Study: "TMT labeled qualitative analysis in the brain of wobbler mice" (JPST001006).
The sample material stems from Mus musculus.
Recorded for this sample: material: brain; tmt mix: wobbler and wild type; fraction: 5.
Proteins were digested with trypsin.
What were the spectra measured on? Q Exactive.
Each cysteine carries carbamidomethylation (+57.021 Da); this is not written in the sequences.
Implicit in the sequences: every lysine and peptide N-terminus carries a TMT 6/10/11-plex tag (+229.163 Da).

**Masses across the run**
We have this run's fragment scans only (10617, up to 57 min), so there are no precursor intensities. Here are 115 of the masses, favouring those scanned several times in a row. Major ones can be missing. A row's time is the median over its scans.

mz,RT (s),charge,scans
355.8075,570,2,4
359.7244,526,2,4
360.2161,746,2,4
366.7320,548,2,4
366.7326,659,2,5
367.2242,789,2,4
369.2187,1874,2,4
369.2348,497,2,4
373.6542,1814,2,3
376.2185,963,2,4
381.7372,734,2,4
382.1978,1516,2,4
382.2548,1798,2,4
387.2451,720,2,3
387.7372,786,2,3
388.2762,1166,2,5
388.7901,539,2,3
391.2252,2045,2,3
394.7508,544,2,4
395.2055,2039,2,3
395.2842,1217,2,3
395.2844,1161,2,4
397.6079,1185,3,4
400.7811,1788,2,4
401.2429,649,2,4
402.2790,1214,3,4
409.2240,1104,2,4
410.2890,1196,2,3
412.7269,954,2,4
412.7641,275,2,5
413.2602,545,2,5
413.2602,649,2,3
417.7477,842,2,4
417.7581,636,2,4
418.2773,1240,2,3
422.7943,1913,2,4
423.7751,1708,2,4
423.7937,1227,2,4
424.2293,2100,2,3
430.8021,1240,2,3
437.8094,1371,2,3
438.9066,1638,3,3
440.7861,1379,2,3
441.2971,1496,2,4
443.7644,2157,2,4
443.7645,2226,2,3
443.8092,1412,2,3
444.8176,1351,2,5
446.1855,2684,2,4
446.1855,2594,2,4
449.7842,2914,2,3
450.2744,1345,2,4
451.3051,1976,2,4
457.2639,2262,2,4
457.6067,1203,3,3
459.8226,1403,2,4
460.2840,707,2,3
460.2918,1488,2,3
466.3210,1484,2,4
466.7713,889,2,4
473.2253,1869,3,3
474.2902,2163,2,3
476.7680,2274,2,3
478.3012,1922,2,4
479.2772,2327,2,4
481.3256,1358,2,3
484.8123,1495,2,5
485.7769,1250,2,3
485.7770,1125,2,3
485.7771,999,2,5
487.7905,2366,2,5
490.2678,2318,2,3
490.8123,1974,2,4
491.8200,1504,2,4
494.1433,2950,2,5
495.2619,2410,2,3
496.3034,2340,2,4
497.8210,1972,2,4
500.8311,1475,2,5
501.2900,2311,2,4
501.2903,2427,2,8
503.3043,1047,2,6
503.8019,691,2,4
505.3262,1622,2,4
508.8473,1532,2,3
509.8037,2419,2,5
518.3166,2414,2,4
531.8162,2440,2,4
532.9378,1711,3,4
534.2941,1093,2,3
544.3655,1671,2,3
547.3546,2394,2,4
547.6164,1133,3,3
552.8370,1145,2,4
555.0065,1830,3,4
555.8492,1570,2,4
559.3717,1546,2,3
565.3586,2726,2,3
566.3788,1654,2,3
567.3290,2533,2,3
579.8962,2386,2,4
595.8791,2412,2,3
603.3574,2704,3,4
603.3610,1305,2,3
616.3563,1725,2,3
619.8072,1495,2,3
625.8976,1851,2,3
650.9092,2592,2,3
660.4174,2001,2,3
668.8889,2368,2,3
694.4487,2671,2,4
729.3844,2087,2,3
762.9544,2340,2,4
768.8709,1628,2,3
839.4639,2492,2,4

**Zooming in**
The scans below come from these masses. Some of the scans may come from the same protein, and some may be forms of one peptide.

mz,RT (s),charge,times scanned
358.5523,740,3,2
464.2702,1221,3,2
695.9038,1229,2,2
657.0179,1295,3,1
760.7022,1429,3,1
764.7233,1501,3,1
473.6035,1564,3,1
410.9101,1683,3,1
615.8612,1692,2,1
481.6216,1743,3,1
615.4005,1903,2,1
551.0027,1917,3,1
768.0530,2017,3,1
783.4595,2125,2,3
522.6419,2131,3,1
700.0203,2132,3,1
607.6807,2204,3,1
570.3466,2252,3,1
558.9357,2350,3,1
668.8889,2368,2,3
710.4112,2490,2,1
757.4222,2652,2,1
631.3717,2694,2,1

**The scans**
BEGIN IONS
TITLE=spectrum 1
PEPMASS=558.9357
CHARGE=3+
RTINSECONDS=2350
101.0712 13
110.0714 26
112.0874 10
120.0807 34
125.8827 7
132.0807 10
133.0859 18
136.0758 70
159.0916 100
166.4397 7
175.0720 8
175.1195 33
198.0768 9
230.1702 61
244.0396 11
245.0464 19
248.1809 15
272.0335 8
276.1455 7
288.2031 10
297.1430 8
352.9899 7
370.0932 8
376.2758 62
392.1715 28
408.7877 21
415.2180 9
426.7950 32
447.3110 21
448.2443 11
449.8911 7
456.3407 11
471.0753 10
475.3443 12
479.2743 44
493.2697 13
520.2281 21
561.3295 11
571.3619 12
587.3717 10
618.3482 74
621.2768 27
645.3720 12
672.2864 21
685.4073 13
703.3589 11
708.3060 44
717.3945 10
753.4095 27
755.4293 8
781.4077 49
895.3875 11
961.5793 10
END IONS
Labelled peaks: 101.0712 is imm. Q; 112.0874 is imm. R-NH3; 136.0758 is imm. Y; 159.0916 is imm. W; 175.1195 is y1; 230.1702 is cleaved tag; 392.1715 is y3; 448.2443 is b2; 520.2281 is y4; 561.3295 is b3; 618.3482 is b4; 621.2768 is y5; 708.3060 is y6; 781.4077 is b5
Top candidate: SMLGYWSTQGCR
Chance of being right: 99%

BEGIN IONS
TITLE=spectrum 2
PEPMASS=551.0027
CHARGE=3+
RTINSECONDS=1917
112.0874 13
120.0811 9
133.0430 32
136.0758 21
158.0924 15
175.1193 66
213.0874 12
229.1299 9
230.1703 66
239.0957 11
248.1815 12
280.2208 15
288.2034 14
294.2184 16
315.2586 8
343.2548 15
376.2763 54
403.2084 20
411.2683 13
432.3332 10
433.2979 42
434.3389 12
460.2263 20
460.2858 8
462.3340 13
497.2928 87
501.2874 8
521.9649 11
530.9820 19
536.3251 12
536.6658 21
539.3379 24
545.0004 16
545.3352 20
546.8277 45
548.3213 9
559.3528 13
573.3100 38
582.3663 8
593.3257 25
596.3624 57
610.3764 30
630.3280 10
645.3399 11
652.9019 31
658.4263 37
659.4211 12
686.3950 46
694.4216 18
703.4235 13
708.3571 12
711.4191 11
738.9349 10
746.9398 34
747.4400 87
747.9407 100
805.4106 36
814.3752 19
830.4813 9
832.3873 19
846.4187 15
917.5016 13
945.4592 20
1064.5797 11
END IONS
Labelled peaks: 112.0874 is imm. R-NH3; 120.0811 is imm. F; 158.0924 is y1-NH3; 175.1193 is y1; 229.1299 is y2-NH3; 230.1703 is cleaved tag; 294.2184 is b1++; 411.2683 is b3++; 460.2858 is y4; 497.2928 is b5++; 545.0004 is parent-H2O+++; 545.3352 is parent-NH3+++; 546.8277 is b6++; 559.3528 is y5; 596.3624 is b7++; 652.9019 is b8++; 658.4263 is y6; 694.4216 is b9-H2O++; 703.4235 is b9++; 738.9349 is b10++; 830.4813 is y8; 917.5016 is y9; 1064.5797 is y10
Top candidate: KFSGDVVLTAR
Chance of being right: 99%

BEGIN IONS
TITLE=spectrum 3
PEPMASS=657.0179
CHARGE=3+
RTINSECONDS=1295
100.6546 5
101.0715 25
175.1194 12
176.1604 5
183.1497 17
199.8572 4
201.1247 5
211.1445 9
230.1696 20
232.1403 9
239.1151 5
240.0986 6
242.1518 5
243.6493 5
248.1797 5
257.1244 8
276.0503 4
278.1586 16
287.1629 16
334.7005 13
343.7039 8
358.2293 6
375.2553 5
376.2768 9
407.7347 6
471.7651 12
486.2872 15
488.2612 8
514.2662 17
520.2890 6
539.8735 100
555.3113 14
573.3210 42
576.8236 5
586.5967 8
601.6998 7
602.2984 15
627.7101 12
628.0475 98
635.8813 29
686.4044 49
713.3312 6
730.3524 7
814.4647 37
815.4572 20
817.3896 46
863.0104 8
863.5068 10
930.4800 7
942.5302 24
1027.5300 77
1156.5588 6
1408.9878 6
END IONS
Labelled peaks: 101.0715 is imm. Q; 175.1194 is y1; 183.1497 is internal PL-CO; 201.1247 is internal SL; 211.1445 is internal PL; 230.1696 is cleaved tag; 232.1403 is y2; 242.1518 is internal LQ; 257.1244 is internal QQ; 358.2293 is b1; 486.2872 is b2; 488.2612 is y4; 514.2662 is y9++; 555.3113 is b3-H2O; 573.3210 is b3; 602.2984 is y5; 686.4044 is b4; 713.3312 is y6-NH3; 730.3524 is y6; 814.4647 is b5; 817.3896 is y7; 930.4800 is y8; 942.5302 is b6; 1027.5300 is y9
Top candidate: QQSLQQPLSQNQQGR
Chance of being right: 99%

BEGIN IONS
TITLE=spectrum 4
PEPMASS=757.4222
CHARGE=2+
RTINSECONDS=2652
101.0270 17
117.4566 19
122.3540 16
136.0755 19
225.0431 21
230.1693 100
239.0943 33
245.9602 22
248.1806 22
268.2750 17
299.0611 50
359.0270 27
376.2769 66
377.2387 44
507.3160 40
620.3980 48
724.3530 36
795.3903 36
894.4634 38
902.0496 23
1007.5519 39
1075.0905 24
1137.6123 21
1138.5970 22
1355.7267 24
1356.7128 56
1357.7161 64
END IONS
Labelled peaks: 230.1693 is cleaved tag; 376.2769 is y1; 377.2387 is b1; 507.3160 is y2; 620.3980 is y3; 724.3530 is b4; 795.3903 is b5; 894.4634 is b6; 1007.5519 is b7; 1137.6123 is y8; 1138.5970 is b8
Top candidate: FMSEAVIMK
Chance of being right: 90%

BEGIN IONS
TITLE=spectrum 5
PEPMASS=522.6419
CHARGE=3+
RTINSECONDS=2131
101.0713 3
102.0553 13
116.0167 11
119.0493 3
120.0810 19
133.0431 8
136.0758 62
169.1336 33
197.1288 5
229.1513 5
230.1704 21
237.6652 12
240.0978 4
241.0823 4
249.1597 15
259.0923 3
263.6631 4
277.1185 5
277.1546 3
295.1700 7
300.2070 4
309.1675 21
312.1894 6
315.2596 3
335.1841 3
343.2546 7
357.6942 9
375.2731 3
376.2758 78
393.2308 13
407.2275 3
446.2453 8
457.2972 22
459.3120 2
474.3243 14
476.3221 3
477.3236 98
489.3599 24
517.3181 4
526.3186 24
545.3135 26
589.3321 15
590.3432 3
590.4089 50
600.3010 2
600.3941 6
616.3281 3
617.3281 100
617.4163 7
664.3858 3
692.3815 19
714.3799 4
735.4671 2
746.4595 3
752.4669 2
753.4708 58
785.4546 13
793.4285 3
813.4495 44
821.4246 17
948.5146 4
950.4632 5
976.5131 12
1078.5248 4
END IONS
Labelled peaks: 133.0431 is imm. C(cam); 136.0758 is imm. Y; 169.1336 is internal PV-CO; 197.1288 is internal PV; 230.1704 is cleaved tag; 249.1597 is internal YI-CO; 277.1546 is internal YI; 315.2596 is a1; 343.2546 is b1; 376.2758 is y1; 457.2972 is b2; 459.3120 is y2-H2O; 477.3236 is y2; 589.3321 is a3; 590.4089 is y3; 600.3010 is b3-NH3; 617.3281 is b3; 714.3799 is b4; 735.4671 is y4-H2O; 753.4708 is y4; 785.4546 is a5; 813.4495 is b5; 948.5146 is a6; 976.5131 is b6
Top candidate: INCPVYITK
Chance of being right: 99%

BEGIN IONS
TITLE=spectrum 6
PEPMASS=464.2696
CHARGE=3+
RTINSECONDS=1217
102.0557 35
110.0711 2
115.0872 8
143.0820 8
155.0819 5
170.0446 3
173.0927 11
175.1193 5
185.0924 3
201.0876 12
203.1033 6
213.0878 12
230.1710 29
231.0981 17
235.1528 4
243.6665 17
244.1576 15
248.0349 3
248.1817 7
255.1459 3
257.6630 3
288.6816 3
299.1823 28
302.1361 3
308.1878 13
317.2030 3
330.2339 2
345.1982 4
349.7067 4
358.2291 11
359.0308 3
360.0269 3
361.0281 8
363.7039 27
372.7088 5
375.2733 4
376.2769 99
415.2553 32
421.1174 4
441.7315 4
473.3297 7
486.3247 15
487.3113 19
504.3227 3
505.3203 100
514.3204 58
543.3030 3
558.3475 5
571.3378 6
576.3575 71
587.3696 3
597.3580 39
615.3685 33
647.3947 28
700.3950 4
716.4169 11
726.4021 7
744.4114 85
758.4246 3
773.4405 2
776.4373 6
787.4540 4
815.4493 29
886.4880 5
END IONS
Labelled peaks: 102.0557 is imm. E; 115.0872 is internal AA-CO; 143.0820 is internal AA; 173.0927 is internal EA-CO; 201.0876 is internal EA; 203.1033 is internal TE-CO; 213.0878 is internal TE-H2O; 230.1710 is cleaved tag; 231.0981 is internal TE; 244.1576 is y2-H2O++; 288.6816 is y3++; 302.1361 is internal TEA; 330.2339 is a1; 345.1982 is y8+++; 358.2291 is b1; 376.2769 is y1; 415.2553 is b2; 486.3247 is a3; 487.3113 is y2-H2O; 505.3203 is y2; 514.3204 is b3; 558.3475 is y3-H2O; 576.3575 is y3; 587.3696 is a4; 597.3580 is b4-H2O; 615.3685 is b4; 647.3947 is y4; 716.4169 is a5; 726.4021 is b5-H2O; 744.4114 is b5; 758.4246 is y5-H2O; 776.4373 is y5; 787.4540 is a6; 815.4493 is b6; 886.4880 is b7
Top candidate: QGVTEAAEK
Chance of being right: 99%

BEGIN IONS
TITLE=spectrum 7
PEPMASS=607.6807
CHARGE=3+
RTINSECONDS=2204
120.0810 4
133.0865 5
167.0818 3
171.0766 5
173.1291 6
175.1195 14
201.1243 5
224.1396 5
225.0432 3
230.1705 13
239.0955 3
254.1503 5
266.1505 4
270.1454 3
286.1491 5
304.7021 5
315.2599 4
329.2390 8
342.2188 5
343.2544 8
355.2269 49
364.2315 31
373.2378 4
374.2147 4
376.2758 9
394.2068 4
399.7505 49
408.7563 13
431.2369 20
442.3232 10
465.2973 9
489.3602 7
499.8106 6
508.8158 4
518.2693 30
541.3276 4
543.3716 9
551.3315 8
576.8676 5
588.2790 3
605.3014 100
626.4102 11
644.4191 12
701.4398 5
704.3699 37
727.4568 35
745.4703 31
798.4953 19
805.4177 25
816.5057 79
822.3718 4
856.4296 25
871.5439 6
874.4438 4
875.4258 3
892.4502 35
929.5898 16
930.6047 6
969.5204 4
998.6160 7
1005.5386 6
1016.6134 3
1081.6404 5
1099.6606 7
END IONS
Labelled peaks: 173.1291 is internal LS-CO; 175.1195 is y1; 201.1243 is internal LS; 230.1705 is cleaved tag; 286.1491 is y2-NH3; 329.2390 is b1; 374.2147 is y3; 394.2068 is y8-H2O++; 431.2369 is y4; 442.3232 is b2; 518.2693 is y5; 543.3716 is b3; 588.2790 is y6-NH3; 605.3014 is y6; 626.4102 is b4-H2O; 644.4191 is b4; 704.3699 is y7; 727.4568 is b5-H2O; 745.4703 is b5; 798.4953 is b6-H2O; 805.4177 is y8; 816.5057 is b6; 874.4438 is y9-H2O; 875.4258 is y9-NH3; 892.4502 is y9; 929.5898 is b7; 998.6160 is b8-H2O; 1005.5386 is y10; 1016.6134 is b8; 1099.6606 is b9-H2O
Top candidate: VLTTTALSTVSSGAQR
Chance of being right: 99%

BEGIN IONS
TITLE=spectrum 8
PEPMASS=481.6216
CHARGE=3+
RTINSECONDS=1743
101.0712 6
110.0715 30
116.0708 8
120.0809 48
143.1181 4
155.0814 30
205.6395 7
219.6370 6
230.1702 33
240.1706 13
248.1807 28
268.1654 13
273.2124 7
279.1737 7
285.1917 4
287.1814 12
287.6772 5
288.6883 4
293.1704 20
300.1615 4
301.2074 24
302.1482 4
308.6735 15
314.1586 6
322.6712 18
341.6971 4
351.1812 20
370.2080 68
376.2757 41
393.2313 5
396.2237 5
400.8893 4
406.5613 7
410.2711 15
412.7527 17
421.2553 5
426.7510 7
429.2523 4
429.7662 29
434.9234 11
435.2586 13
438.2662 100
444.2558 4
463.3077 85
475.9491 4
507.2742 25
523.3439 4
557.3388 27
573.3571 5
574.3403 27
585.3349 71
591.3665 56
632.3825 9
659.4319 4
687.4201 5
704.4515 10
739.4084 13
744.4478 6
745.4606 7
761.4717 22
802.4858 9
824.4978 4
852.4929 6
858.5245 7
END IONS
Labelled peaks: 101.0712 is imm. Q; 110.0715 is imm. H; 120.0809 is imm. F; 155.0814 is internal PG; 219.6370 is b2++; 230.1702 is cleaved tag; 268.1654 is internal PGL; 273.2124 is a1; 287.1814 is y3-H2O++; 287.6772 is y3-NH3++; 293.1704 is b3++; 301.2074 is b1; 302.1482 is internal FPG; 341.6971 is b4++; 370.2080 is b5++; 376.2757 is y1; 396.2237 is internal PGLQ; 410.2711 is a2; 421.2553 is y6-NH3++; 426.7510 is b6++; 429.7662 is y6++; 438.2662 is b2; 463.3077 is y2; 475.9491 is parent-NH3+++; 557.3388 is a3; 573.3571 is y3-H2O; 574.3403 is y3-NH3; 585.3349 is b3; 591.3665 is y3; 687.4201 is y4-NH3; 704.4515 is y4; 739.4084 is b5; 744.4478 is y5-NH3; 761.4717 is y5; 824.4978 is a6; 852.4929 is b6; 858.5245 is y6
Top candidate: AHFPGLQSK
Chance of being right: 99%

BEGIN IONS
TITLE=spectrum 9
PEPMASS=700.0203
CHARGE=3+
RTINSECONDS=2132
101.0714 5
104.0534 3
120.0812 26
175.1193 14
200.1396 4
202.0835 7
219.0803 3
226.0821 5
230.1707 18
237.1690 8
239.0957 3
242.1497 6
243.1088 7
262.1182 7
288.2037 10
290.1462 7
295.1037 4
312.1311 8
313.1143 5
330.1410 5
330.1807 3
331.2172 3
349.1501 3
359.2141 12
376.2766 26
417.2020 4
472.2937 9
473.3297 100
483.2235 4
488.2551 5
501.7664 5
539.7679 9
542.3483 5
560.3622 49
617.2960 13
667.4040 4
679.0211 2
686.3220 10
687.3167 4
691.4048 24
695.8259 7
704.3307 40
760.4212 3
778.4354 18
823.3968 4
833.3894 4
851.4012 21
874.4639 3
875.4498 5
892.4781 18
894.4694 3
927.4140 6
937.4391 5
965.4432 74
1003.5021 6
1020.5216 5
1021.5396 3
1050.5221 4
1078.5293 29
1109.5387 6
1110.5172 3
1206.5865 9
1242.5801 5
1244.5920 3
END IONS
Labelled peaks: 101.0714 is imm. Q; 104.0534 is imm. M; 120.0812 is imm. F; 202.0835 is internal NS; 219.0803 is internal SM; 230.1707 is cleaved tag; 237.1690 is y2++; 242.1497 is internal IQ; 243.1088 is internal QN; 262.1182 is internal FN; 312.1311 is internal QNS-H2O; 330.1410 is internal QNS; 331.2172 is a1; 349.1501 is internal SFN; 359.2141 is b1; 376.2766 is y1; 473.3297 is y2; 488.2551 is b2; 501.7664 is y7-H2O++; 542.3483 is y3-H2O; 560.3622 is y3; 617.2960 is b3; 686.3220 is b4-H2O; 691.4048 is y4; 704.3307 is b4; 760.4212 is y5-H2O; 778.4354 is y5; 833.3894 is b5-H2O; 851.4012 is b5; 874.4639 is y6-H2O; 875.4498 is y6-NH3; 892.4781 is y6; 965.4432 is b6; 1003.5021 is y7-NH3; 1078.5293 is b7; 1206.5865 is b8
Top candidate: EEESFNIQNSMSPK
Chance of being right: 99%

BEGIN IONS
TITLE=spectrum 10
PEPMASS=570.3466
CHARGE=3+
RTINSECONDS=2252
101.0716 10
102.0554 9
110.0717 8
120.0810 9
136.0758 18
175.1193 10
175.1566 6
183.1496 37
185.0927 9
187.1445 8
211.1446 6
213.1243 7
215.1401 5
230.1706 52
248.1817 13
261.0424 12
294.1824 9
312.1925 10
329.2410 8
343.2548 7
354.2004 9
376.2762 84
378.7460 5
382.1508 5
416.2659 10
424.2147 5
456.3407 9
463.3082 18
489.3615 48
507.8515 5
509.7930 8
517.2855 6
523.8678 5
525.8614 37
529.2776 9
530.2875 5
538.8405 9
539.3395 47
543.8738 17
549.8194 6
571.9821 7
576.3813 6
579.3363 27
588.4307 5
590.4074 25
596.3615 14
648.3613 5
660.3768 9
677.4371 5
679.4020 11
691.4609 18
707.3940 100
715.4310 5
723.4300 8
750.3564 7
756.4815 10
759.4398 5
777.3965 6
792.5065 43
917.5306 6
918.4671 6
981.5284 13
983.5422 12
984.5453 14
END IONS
Labelled peaks: 101.0716 is imm. Q; 136.0758 is imm. Y; 183.1496 is internal PI-CO; 187.1445 is internal IT-CO; 211.1446 is internal PI; 215.1401 is internal IT; 230.1706 is cleaved tag; 294.1824 is internal PIT-H2O; 312.1925 is internal PIT; 329.2410 is b1; 376.2762 is y1; 489.3615 is y2; 579.3363 is b3; 590.4074 is y3; 679.4020 is a4; 691.4609 is y4; 707.3940 is b4; 792.5065 is y5; 917.5306 is b6
Top candidate: VSYQPITTTLK
Chance of being right: 99%

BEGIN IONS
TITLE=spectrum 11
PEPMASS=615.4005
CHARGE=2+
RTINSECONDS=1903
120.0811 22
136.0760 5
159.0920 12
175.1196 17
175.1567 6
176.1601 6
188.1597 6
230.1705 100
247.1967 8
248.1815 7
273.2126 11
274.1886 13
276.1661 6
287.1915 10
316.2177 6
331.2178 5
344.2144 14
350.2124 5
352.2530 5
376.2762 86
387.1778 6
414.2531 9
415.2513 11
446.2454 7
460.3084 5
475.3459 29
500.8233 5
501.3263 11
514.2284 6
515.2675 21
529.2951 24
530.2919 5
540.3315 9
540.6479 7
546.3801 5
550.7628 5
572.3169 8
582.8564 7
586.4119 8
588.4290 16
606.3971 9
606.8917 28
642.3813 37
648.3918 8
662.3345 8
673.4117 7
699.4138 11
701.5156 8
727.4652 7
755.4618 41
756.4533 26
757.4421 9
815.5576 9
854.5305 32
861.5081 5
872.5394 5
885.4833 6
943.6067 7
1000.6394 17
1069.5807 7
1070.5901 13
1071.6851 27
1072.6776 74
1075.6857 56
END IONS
Labelled peaks: 230.1705 is cleaved tag; 287.1915 is b1; 316.2177 is a2; 344.2144 is b2; 376.2762 is y1; 415.2513 is b3; 475.3459 is y2; 529.2951 is b4; 588.4290 is y3; 606.3971 is parent-H2O++; 606.8917 is parent-NH3++; 642.3813 is b5; 701.5156 is y4; 727.4652 is a6; 755.4618 is b6; 815.5576 is y5; 854.5305 is b7
Top candidate: GGANLLVK
Chance of being right: 99%

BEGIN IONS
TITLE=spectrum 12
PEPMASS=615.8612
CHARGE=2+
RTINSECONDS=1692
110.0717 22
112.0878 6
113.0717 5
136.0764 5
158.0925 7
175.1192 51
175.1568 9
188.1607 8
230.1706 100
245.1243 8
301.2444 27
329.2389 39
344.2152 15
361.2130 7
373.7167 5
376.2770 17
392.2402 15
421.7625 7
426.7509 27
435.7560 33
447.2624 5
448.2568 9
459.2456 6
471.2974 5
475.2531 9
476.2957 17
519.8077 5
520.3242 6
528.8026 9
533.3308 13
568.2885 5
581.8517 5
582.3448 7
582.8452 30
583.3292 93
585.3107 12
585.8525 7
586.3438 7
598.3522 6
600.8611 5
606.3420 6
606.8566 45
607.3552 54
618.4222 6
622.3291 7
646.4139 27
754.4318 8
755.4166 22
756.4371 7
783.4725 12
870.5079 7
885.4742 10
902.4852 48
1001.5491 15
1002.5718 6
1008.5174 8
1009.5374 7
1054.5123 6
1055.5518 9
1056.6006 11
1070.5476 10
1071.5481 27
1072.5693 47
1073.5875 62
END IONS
Labelled peaks: 110.0717 is imm. H; 112.0878 is imm. R-NH3; 158.0925 is y1-NH3; 175.1192 is y1; 230.1706 is cleaved tag; 245.1243 is y2-NH3; 301.2444 is a1; 329.2389 is b1; 392.2402 is b5++; 426.7509 is b6-H2O++; 435.7560 is b6++; 448.2568 is y4; 528.8026 is b8++; 533.3308 is b3; 568.2885 is y5-NH3; 585.3107 is y5; 606.8566 is parent-H2O++; 607.3552 is parent-NH3++; 618.4222 is a4; 646.4139 is b4; 755.4166 is y7; 783.4725 is b5; 870.5079 is b6; 902.4852 is y8; 1056.6006 is b8
Top candidate: VFGLHSVSR
Chance of being right: 99%

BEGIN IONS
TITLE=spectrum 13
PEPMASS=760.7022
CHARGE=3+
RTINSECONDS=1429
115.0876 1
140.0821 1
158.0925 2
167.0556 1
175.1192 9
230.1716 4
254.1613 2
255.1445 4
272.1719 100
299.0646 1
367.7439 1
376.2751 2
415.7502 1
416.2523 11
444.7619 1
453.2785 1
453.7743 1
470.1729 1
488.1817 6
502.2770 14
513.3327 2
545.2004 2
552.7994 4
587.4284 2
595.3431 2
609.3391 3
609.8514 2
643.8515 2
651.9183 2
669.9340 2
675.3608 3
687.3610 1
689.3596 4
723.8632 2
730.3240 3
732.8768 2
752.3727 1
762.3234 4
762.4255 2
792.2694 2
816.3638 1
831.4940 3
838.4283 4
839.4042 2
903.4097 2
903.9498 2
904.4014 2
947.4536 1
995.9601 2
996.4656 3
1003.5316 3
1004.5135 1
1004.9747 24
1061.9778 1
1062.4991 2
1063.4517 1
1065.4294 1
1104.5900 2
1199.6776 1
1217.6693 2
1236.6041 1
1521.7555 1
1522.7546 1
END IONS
Labelled peaks: 158.0925 is y1-NH3; 175.1192 is y1; 230.1716 is cleaved tag; 254.1613 is y2-H2O; 255.1445 is y2-NH3; 272.1719 is y2; 416.2523 is b3++; 444.7619 is b4++; 488.1817 is internal PGMSD; 502.2770 is b5++; 552.7994 is b6++; 587.4284 is b1; 609.3391 is b7++; 689.3596 is b8++; 723.8632 is b9-H2O++; 732.8768 is b9++; 752.3727 is b10-H2O++; 816.3638 is y8; 831.4940 is b3; 838.4283 is b12++; 903.4097 is y9; 903.9498 is b13++; 947.4536 is b14++; 995.9601 is b15-H2O++; 996.4656 is b15-NH3++; 1003.5316 is b5; 1004.9747 is b15++; 1104.5900 is b6; 1199.6776 is b7-H2O; 1217.6693 is b7; 1521.7555 is b10; 1522.7546 is b10 iso1
Top candidate: KEDGDTICSGPGMSDPR
Chance of being right: 99%

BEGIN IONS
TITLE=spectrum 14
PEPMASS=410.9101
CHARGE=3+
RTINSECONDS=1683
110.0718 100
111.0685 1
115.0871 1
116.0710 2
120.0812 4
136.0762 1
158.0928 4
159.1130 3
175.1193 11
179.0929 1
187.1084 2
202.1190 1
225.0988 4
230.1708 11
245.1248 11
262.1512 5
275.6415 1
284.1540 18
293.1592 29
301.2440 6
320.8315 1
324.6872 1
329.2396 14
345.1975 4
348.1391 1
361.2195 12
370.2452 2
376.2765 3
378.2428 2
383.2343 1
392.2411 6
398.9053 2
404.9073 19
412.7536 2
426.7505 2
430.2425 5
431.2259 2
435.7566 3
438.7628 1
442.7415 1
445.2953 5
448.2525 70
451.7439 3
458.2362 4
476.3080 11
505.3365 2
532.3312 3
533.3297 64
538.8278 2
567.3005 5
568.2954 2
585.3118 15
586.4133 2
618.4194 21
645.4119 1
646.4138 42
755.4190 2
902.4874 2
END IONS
Same neutral mass as scan 12, in a different charge state and at about the same time. Recurring here: that scan's b4, b5++, b6++, y1, y4, y5, y7 and y8.
Labelled peaks: 110.0718 is imm. H; 120.0812 is imm. F; 158.0928 is y1-NH3; 159.1130 is internal SV-CO; 175.1193 is y1; 187.1084 is internal SV; 225.0988 is internal HS; 230.1708 is cleaved tag; 245.1248 is y2-NH3; 262.1512 is y2; 284.1540 is y5-H2O++; 293.1592 is y5++; 301.2440 is a1; 329.2396 is b1; 361.2195 is y3; 383.2343 is b5-H2O++; 392.2411 is b5++; 404.9073 is parent-H2O+++; 426.7505 is b6-H2O++; 430.2425 is y4-H2O; 431.2259 is y4-NH3; 435.7566 is b6++; 442.7415 is y8-H2O++; 448.2525 is y4; 451.7439 is y8++; 476.3080 is b2; 505.3365 is a3; 533.3297 is b3; 567.3005 is y5-H2O; 585.3118 is y5; 618.4194 is a4; 646.4138 is b4; 755.4190 is y7; 902.4874 is y8
Top candidate: VFGLHSVSR
Chance of being right: 99%

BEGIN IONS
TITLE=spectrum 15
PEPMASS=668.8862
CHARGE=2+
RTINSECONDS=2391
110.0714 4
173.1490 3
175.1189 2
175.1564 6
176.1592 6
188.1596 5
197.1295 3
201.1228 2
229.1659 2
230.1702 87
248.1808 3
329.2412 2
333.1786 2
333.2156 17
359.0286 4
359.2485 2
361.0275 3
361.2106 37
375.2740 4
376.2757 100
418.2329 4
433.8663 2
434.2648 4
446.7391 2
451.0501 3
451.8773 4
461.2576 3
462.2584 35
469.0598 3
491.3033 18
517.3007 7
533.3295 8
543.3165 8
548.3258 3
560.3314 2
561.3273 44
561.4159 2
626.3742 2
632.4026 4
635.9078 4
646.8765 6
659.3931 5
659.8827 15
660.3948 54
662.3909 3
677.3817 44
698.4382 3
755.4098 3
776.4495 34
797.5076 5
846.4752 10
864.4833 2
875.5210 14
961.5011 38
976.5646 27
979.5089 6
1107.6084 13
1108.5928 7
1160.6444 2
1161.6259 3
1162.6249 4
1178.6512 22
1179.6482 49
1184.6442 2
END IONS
Labelled peaks: 201.1228 is internal TV; 230.1702 is cleaved tag; 333.2156 is a1; 359.2485 is y1-NH3; 361.2106 is b1; 376.2757 is y1; 434.2648 is a2; 462.2584 is b2; 491.3033 is y2; 533.3295 is a3; 543.3165 is b3-H2O; 561.3273 is b3; 632.4026 is a4; 659.8827 is parent-H2O++; 660.3948 is b4; 677.3817 is y3; 776.4495 is y4; 846.4752 is b5; 875.5210 is y5; 961.5011 is b6; 976.5646 is y6
Top candidate: MTVVWDK
Chance of being right: 99%

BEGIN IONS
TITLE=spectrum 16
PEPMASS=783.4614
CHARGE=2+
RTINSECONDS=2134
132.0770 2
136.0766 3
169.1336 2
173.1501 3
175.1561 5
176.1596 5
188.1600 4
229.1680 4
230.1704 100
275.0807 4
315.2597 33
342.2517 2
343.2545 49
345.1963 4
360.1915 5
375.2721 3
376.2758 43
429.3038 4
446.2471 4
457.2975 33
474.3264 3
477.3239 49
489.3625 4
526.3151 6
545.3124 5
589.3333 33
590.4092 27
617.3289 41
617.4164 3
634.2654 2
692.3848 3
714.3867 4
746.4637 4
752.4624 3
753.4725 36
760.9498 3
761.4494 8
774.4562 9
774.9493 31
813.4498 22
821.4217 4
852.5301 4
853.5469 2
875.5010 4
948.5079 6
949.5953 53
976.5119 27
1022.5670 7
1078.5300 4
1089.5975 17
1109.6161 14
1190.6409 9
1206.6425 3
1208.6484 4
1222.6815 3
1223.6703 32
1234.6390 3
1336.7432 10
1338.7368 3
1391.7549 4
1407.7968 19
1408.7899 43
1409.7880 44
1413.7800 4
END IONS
Same neutral mass as scan 5, in a different charge state and at about the same time. Recurring here: that scan's b3, b4, b5, b6, y1, y2, y3 and y4.
Labelled peaks: 136.0766 is imm. Y; 230.1704 is cleaved tag; 275.0807 is internal NC; 315.2597 is a1; 343.2545 is b1; 360.1915 is internal PVY; 376.2758 is y1; 429.3038 is a2; 457.2975 is b2; 477.3239 is y2; 589.3333 is a3; 590.4092 is y3; 617.3289 is b3; 714.3867 is b4; 753.4725 is y4; 774.4562 is parent-H2O++; 774.9493 is parent-NH3++; 813.4498 is b5; 949.5953 is y6; 976.5119 is b6; 1089.5975 is b7; 1109.6161 is y7; 1190.6409 is b8; 1206.6425 is y8-NH3; 1223.6703 is y8
Top candidate: INCPVYITK
Chance of being right: 99%

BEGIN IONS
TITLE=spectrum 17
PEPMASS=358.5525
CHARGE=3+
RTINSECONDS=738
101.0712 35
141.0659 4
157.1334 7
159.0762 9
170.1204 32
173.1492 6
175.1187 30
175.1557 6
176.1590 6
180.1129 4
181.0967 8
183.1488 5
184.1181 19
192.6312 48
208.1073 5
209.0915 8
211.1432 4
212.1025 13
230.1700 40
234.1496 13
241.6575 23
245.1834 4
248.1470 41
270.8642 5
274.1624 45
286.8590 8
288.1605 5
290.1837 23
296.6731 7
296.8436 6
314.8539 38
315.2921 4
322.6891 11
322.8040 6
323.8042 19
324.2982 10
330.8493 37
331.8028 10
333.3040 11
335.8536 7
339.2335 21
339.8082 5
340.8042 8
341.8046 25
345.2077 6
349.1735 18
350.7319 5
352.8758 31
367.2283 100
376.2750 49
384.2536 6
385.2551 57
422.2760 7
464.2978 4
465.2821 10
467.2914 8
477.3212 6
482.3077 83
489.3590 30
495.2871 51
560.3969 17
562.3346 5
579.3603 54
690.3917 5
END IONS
Labelled peaks: 101.0712 is imm. Q; 175.1187 is y1; 183.1488 is internal PI-CO; 184.1181 is b1++; 211.1432 is internal PI; 230.1700 is cleaved tag; 241.6575 is y4++; 248.1470 is b2++; 288.1605 is b3-NH3++; 290.1837 is y5++; 296.6731 is b3++; 339.2335 is a1; 352.8758 is parent-NH3+++; 367.2283 is b1; 385.2551 is y3; 464.2978 is y4-H2O; 465.2821 is y4-NH3; 467.2914 is a2; 482.3077 is y4; 495.2871 is b2; 562.3346 is y5-NH3; 579.3603 is y5; 690.3917 is y6-NH3
Top candidate: HQPPPIR
Chance of being right: 95%

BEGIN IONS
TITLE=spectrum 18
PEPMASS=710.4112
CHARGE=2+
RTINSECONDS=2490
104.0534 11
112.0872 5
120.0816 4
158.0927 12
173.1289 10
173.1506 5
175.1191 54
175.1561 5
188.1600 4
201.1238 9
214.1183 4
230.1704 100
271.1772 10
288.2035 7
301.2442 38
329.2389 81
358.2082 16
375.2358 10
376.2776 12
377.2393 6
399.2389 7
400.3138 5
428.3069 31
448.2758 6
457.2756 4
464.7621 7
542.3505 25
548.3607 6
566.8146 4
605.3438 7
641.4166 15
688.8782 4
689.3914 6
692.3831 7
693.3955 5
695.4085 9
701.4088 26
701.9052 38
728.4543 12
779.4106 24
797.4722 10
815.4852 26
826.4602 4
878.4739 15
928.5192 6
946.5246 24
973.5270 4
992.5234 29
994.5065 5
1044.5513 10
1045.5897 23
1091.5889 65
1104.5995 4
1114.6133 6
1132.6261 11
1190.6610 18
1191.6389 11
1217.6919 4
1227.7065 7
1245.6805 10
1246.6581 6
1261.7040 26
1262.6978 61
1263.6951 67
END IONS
Labelled peaks: 104.0534 is imm. M; 112.0872 is imm. R-NH3; 158.0927 is y1-NH3; 173.1289 is internal SL-CO; 175.1191 is y1; 201.1238 is internal SL; 214.1183 is internal VN; 230.1704 is cleaved tag; 271.1772 is y2-NH3; 288.2035 is y2; 301.2442 is a1; 329.2389 is b1; 358.2082 is y3-NH3; 375.2358 is y3; 400.3138 is a2; 428.3069 is b2; 457.2756 is y4-NH3; 542.3505 is b3; 605.3438 is y5; 641.4166 is b4; 692.3831 is y6; 701.4088 is parent-H2O++; 701.9052 is parent-NH3++; 728.4543 is b5; 779.4106 is y7; 797.4722 is b6-H2O; 815.4852 is b6; 878.4739 is y8; 928.5192 is b7-H2O; 946.5246 is b7; 992.5234 is y9; 1045.5897 is b8; 1091.5889 is y10; 1114.6133 is b9-H2O; 1132.6261 is b9; 1227.7065 is b10-H2O
Top candidate: VVNVSSMVSLR
Chance of being right: 99%

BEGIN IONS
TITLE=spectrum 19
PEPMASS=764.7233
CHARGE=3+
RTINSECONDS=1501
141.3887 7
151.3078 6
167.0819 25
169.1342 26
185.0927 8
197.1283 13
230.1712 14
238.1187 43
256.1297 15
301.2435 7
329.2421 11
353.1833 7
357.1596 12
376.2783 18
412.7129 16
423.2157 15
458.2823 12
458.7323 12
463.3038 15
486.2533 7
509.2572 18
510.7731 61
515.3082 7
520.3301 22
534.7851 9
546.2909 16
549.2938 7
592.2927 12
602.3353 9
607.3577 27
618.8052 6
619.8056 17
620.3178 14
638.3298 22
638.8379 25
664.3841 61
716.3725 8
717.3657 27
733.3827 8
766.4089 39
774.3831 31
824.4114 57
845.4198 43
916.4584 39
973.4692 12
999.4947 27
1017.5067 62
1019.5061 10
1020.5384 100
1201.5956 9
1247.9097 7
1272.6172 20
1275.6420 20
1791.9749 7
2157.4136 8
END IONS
Labelled peaks: 167.0819 is internal PS-H2O; 169.1342 is internal PV-CO; 185.0927 is internal PS; 197.1283 is internal PV; 230.1712 is cleaved tag; 238.1187 is internal PSA-H2O; 256.1297 is internal PSA; 301.2435 is a1; 329.2421 is b1; 353.1833 is internal PSAP; 357.1596 is internal PVC; 376.2783 is y1; 412.7129 is y6++; 458.2823 is b2; 463.3038 is y2; 510.7731 is y8++; 515.3082 is b3; 520.3301 is y3; 546.2909 is y9++; 602.3353 is b4; 607.3577 is y4; 638.3298 is y11++; 664.3841 is y5; 717.3657 is b5; 774.3831 is b6; 824.4114 is y6; 845.4198 is b7; 916.4584 is b8; 973.4692 is y19-H2O++; 999.4947 is b9-H2O; 1017.5067 is b9; 1020.5384 is y8; 1201.5956 is b11; 1272.6172 is b12; 1275.6420 is y11
Top candidate: VEGSN(deam)GAATPSAPVCGSGSK
Chance of being right: 98%

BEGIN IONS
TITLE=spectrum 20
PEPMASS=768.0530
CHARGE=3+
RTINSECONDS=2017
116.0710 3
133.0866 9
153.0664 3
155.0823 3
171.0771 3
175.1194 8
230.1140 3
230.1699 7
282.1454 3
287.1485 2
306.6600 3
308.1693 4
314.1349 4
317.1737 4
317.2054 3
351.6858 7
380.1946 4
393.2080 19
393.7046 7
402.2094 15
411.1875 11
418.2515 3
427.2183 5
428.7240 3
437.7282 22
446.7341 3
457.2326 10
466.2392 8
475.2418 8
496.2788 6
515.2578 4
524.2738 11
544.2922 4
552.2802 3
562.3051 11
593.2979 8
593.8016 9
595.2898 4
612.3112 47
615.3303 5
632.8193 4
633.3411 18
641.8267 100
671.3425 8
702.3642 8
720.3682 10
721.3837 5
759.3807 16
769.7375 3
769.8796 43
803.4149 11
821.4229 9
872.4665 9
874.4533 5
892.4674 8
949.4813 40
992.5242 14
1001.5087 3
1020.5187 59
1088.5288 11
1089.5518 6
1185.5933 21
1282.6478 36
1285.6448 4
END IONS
Labelled peaks: 155.0823 is internal PG; 175.1194 is y1; 230.1140 is internal TAG; 230.1699 is cleaved tag; 282.1454 is internal PPS; 306.6600 is y6++; 314.1349 is internal PSE; 317.2054 is b1; 380.1946 is y7++; 411.1875 is internal PPSE; 418.2515 is b2; 427.2183 is internal PSEL; 515.2578 is y5; 524.2738 is internal PPSEL; 544.2922 is b4-H2O; 562.3051 is b4; 593.2979 is y11++; 593.8016 is y11++ iso1; 595.2898 is y6-NH3; 612.3112 is y6; 615.3303 is b5-H2O; 632.8193 is y12-H2O++; 633.3411 is b5; 641.8267 is y12++; 671.3425 is internal PPSELF; 702.3642 is b6-H2O; 720.3682 is b6; 759.3807 is y7; 803.4149 is b7-H2O; 821.4229 is b7; 872.4665 is y8; 874.4533 is b8-H2O; 892.4674 is b8; 949.4813 is b9; 992.5242 is a10; 1001.5087 is y9; 1020.5187 is b10; 1185.5933 is y11; 1282.6478 is y12
Top candidate: STGSASTAGAPPSELFPGPGER
Chance of being right: 99%

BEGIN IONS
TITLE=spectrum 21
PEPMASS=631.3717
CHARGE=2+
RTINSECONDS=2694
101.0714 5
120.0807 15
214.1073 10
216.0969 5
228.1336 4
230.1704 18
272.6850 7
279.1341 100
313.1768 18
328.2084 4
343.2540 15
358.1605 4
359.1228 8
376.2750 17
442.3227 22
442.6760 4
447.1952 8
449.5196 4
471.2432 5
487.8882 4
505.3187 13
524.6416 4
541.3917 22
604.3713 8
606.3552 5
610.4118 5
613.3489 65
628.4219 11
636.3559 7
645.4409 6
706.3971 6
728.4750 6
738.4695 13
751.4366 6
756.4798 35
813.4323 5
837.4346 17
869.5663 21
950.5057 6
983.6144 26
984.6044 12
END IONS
Labelled peaks: 101.0714 is imm. Q; 216.0969 is internal SQ; 228.1336 is internal LN; 230.1704 is cleaved tag; 279.1341 is y2; 343.2540 is b1; 442.3227 is b2; 541.3917 is b3; 610.4118 is b4-H2O; 628.4219 is b4; 738.4695 is b5-H2O; 756.4798 is b5; 869.5663 is b6; 983.6144 is b7
Top candidate: LVVSQLNPY
Chance of being right: 99%

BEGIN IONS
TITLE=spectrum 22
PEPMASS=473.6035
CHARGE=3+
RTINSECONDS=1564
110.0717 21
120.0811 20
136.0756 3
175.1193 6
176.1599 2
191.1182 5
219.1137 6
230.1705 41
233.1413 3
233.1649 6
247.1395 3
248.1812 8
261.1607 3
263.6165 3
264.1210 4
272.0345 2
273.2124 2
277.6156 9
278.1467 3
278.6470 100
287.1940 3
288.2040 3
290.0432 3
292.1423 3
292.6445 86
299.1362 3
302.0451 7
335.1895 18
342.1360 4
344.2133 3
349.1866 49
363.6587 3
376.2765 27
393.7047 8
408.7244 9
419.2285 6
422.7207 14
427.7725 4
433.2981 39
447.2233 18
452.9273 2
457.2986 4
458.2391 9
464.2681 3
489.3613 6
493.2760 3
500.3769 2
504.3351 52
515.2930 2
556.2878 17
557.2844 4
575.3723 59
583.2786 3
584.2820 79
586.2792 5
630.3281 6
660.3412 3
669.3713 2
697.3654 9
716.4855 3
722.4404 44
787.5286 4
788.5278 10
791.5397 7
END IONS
Labelled peaks: 110.0717 is imm. H; 120.0811 is imm. F; 191.1182 is internal FA-CO; 219.1137 is internal FA; 230.1705 is cleaved tag; 233.1649 is internal LF-CO; 261.1607 is internal LF; 287.1940 is b1; 292.6445 is b3++; 349.1866 is b4++; 376.2765 is y1; 419.2285 is a2; 422.7207 is b5++; 433.2981 is y2; 447.2233 is b2; 458.2391 is b6++; 504.3351 is y3; 556.2878 is a3; 575.3723 is y4; 584.2820 is b3; 669.3713 is a4; 697.3654 is b4; 722.4404 is y5
Top candidate: GCHLFAAGK
Chance of being right: 99%

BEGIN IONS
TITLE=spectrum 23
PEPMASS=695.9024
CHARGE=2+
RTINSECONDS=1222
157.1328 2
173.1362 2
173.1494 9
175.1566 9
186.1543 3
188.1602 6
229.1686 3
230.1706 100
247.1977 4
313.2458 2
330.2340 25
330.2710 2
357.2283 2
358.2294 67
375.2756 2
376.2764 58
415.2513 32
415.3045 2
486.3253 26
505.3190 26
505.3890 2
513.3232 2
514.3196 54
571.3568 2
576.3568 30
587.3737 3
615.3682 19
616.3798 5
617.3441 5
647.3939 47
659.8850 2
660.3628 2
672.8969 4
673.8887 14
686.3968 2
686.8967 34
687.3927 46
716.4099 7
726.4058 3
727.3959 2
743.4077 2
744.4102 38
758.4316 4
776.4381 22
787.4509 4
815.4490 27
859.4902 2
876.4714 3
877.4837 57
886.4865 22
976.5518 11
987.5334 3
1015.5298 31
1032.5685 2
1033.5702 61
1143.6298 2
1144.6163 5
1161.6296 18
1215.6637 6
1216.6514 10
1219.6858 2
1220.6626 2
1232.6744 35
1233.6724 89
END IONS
The same neutral mass as scan 6, at another charge and at about the same time. Shared peaks include scan 6's b5, b6, b7, y1, y2, y3, y4 and y5.
Labelled peaks: 230.1706 is cleaved tag; 330.2340 is a1; 358.2294 is b1; 376.2764 is y1; 415.2513 is b2; 486.3253 is a3; 505.3190 is y2; 514.3196 is b3; 576.3568 is y3; 587.3737 is a4; 615.3682 is b4; 647.3939 is y4; 686.8967 is parent-H2O++; 687.3927 is parent-NH3++; 726.4058 is b5-H2O; 744.4102 is b5; 758.4316 is y5-H2O; 776.4381 is y5; 787.4509 is a6; 815.4490 is b6; 877.4837 is y6; 886.4865 is b7; 976.5518 is y7; 987.5334 is a8; 1015.5298 is b8; 1033.5702 is y8
Top candidate: QGVTEAAEK
Chance of being right: 99%

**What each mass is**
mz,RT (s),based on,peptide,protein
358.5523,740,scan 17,HQPPPIR,Crmp1
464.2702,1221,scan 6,QGVTEAAEK,Sncb (or a close relative)
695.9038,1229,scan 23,QGVTEAAEK,Sncb (or a close relative)
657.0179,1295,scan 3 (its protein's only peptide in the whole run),QQSLQQPLSQNQQGR,Syt7 (or a close relative) (rests on one peptide)
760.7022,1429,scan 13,KEDGDTICSGPGMSDPR,Clasp2
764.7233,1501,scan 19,VEGSN(deam)GAATPSAPVCGSGSK,Srcin1
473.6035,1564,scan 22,GCHLFAAGK,Cit
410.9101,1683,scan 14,VFGLHSVSR,Crmp1
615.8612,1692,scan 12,VFGLHSVSR,Crmp1
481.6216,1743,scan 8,AHFPGLQSK,Srcin1
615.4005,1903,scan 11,GGANLLVK,Scn1a
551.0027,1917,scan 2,KFSGDVVLTAR,a variant or close relative of Cbr1
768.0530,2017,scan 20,STGSASTAGAPPSELFPGPGER,Srcin1
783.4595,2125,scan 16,INCPVYITK,Crmp1
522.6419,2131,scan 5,INCPVYITK,Crmp1
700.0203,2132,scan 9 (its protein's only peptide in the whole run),EEESFNIQNSMSPK,Cspg5 (rests on one peptide)
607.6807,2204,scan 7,VLTTTALSTVSSGAQR,Clasp2
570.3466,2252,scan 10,VSYQPITTTLK,Scn1a
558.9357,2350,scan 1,SMLGYWSTQGCR,Adgrl1
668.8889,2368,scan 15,MTVVWDK,Crmp1
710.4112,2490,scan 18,VVNVSSMVSLR,Cbr1
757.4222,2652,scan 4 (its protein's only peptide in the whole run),FMSEAVIMK,Ptk2b (rests on one peptide)
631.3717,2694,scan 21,LVVSQLNPY,Adgrl1

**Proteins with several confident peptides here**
- Scans 1 and 21: 2 peptides of Adhesion G protein-coupled receptor L1 (Adgrl1, Q80TR1). These scans cover residues 285-293 and 805-816 of its 1466 residues.
- Scans 2 and 18: 2 peptides of Carbonyl reductase [NADPH] 1 (Cbr1, P48758) or of its close relatives.
- Scans 5, 12, 14, 15, 16 and 17: 4 peptides of Dihydropyrimidinase-related protein 1 (Crmp1, P97427). These scans cover residues 246-254, 362-368, 488-496 and 526-532 of its 572 residues.
- Scans 7 and 13: 2 peptides of CLIP-associating protein 2 (Clasp2, Q8BRT1). These scans cover residues 473-488 and 961-977 of its 1286 residues.
- Scans 8, 19 and 20: 3 peptides of SRC kinase signaling inhibitor 1 (Srcin1, Q9QWI6). These scans cover residues 595-616, 667-686 and 845-853 of its 1250 residues.
- Scans 10 and 11: 2 peptides of Sodium channel protein type 1 subunit alpha (Scn1a, A2APX8). These scans cover residues 1901-1911 and 1949-1956 of its 2009 residues.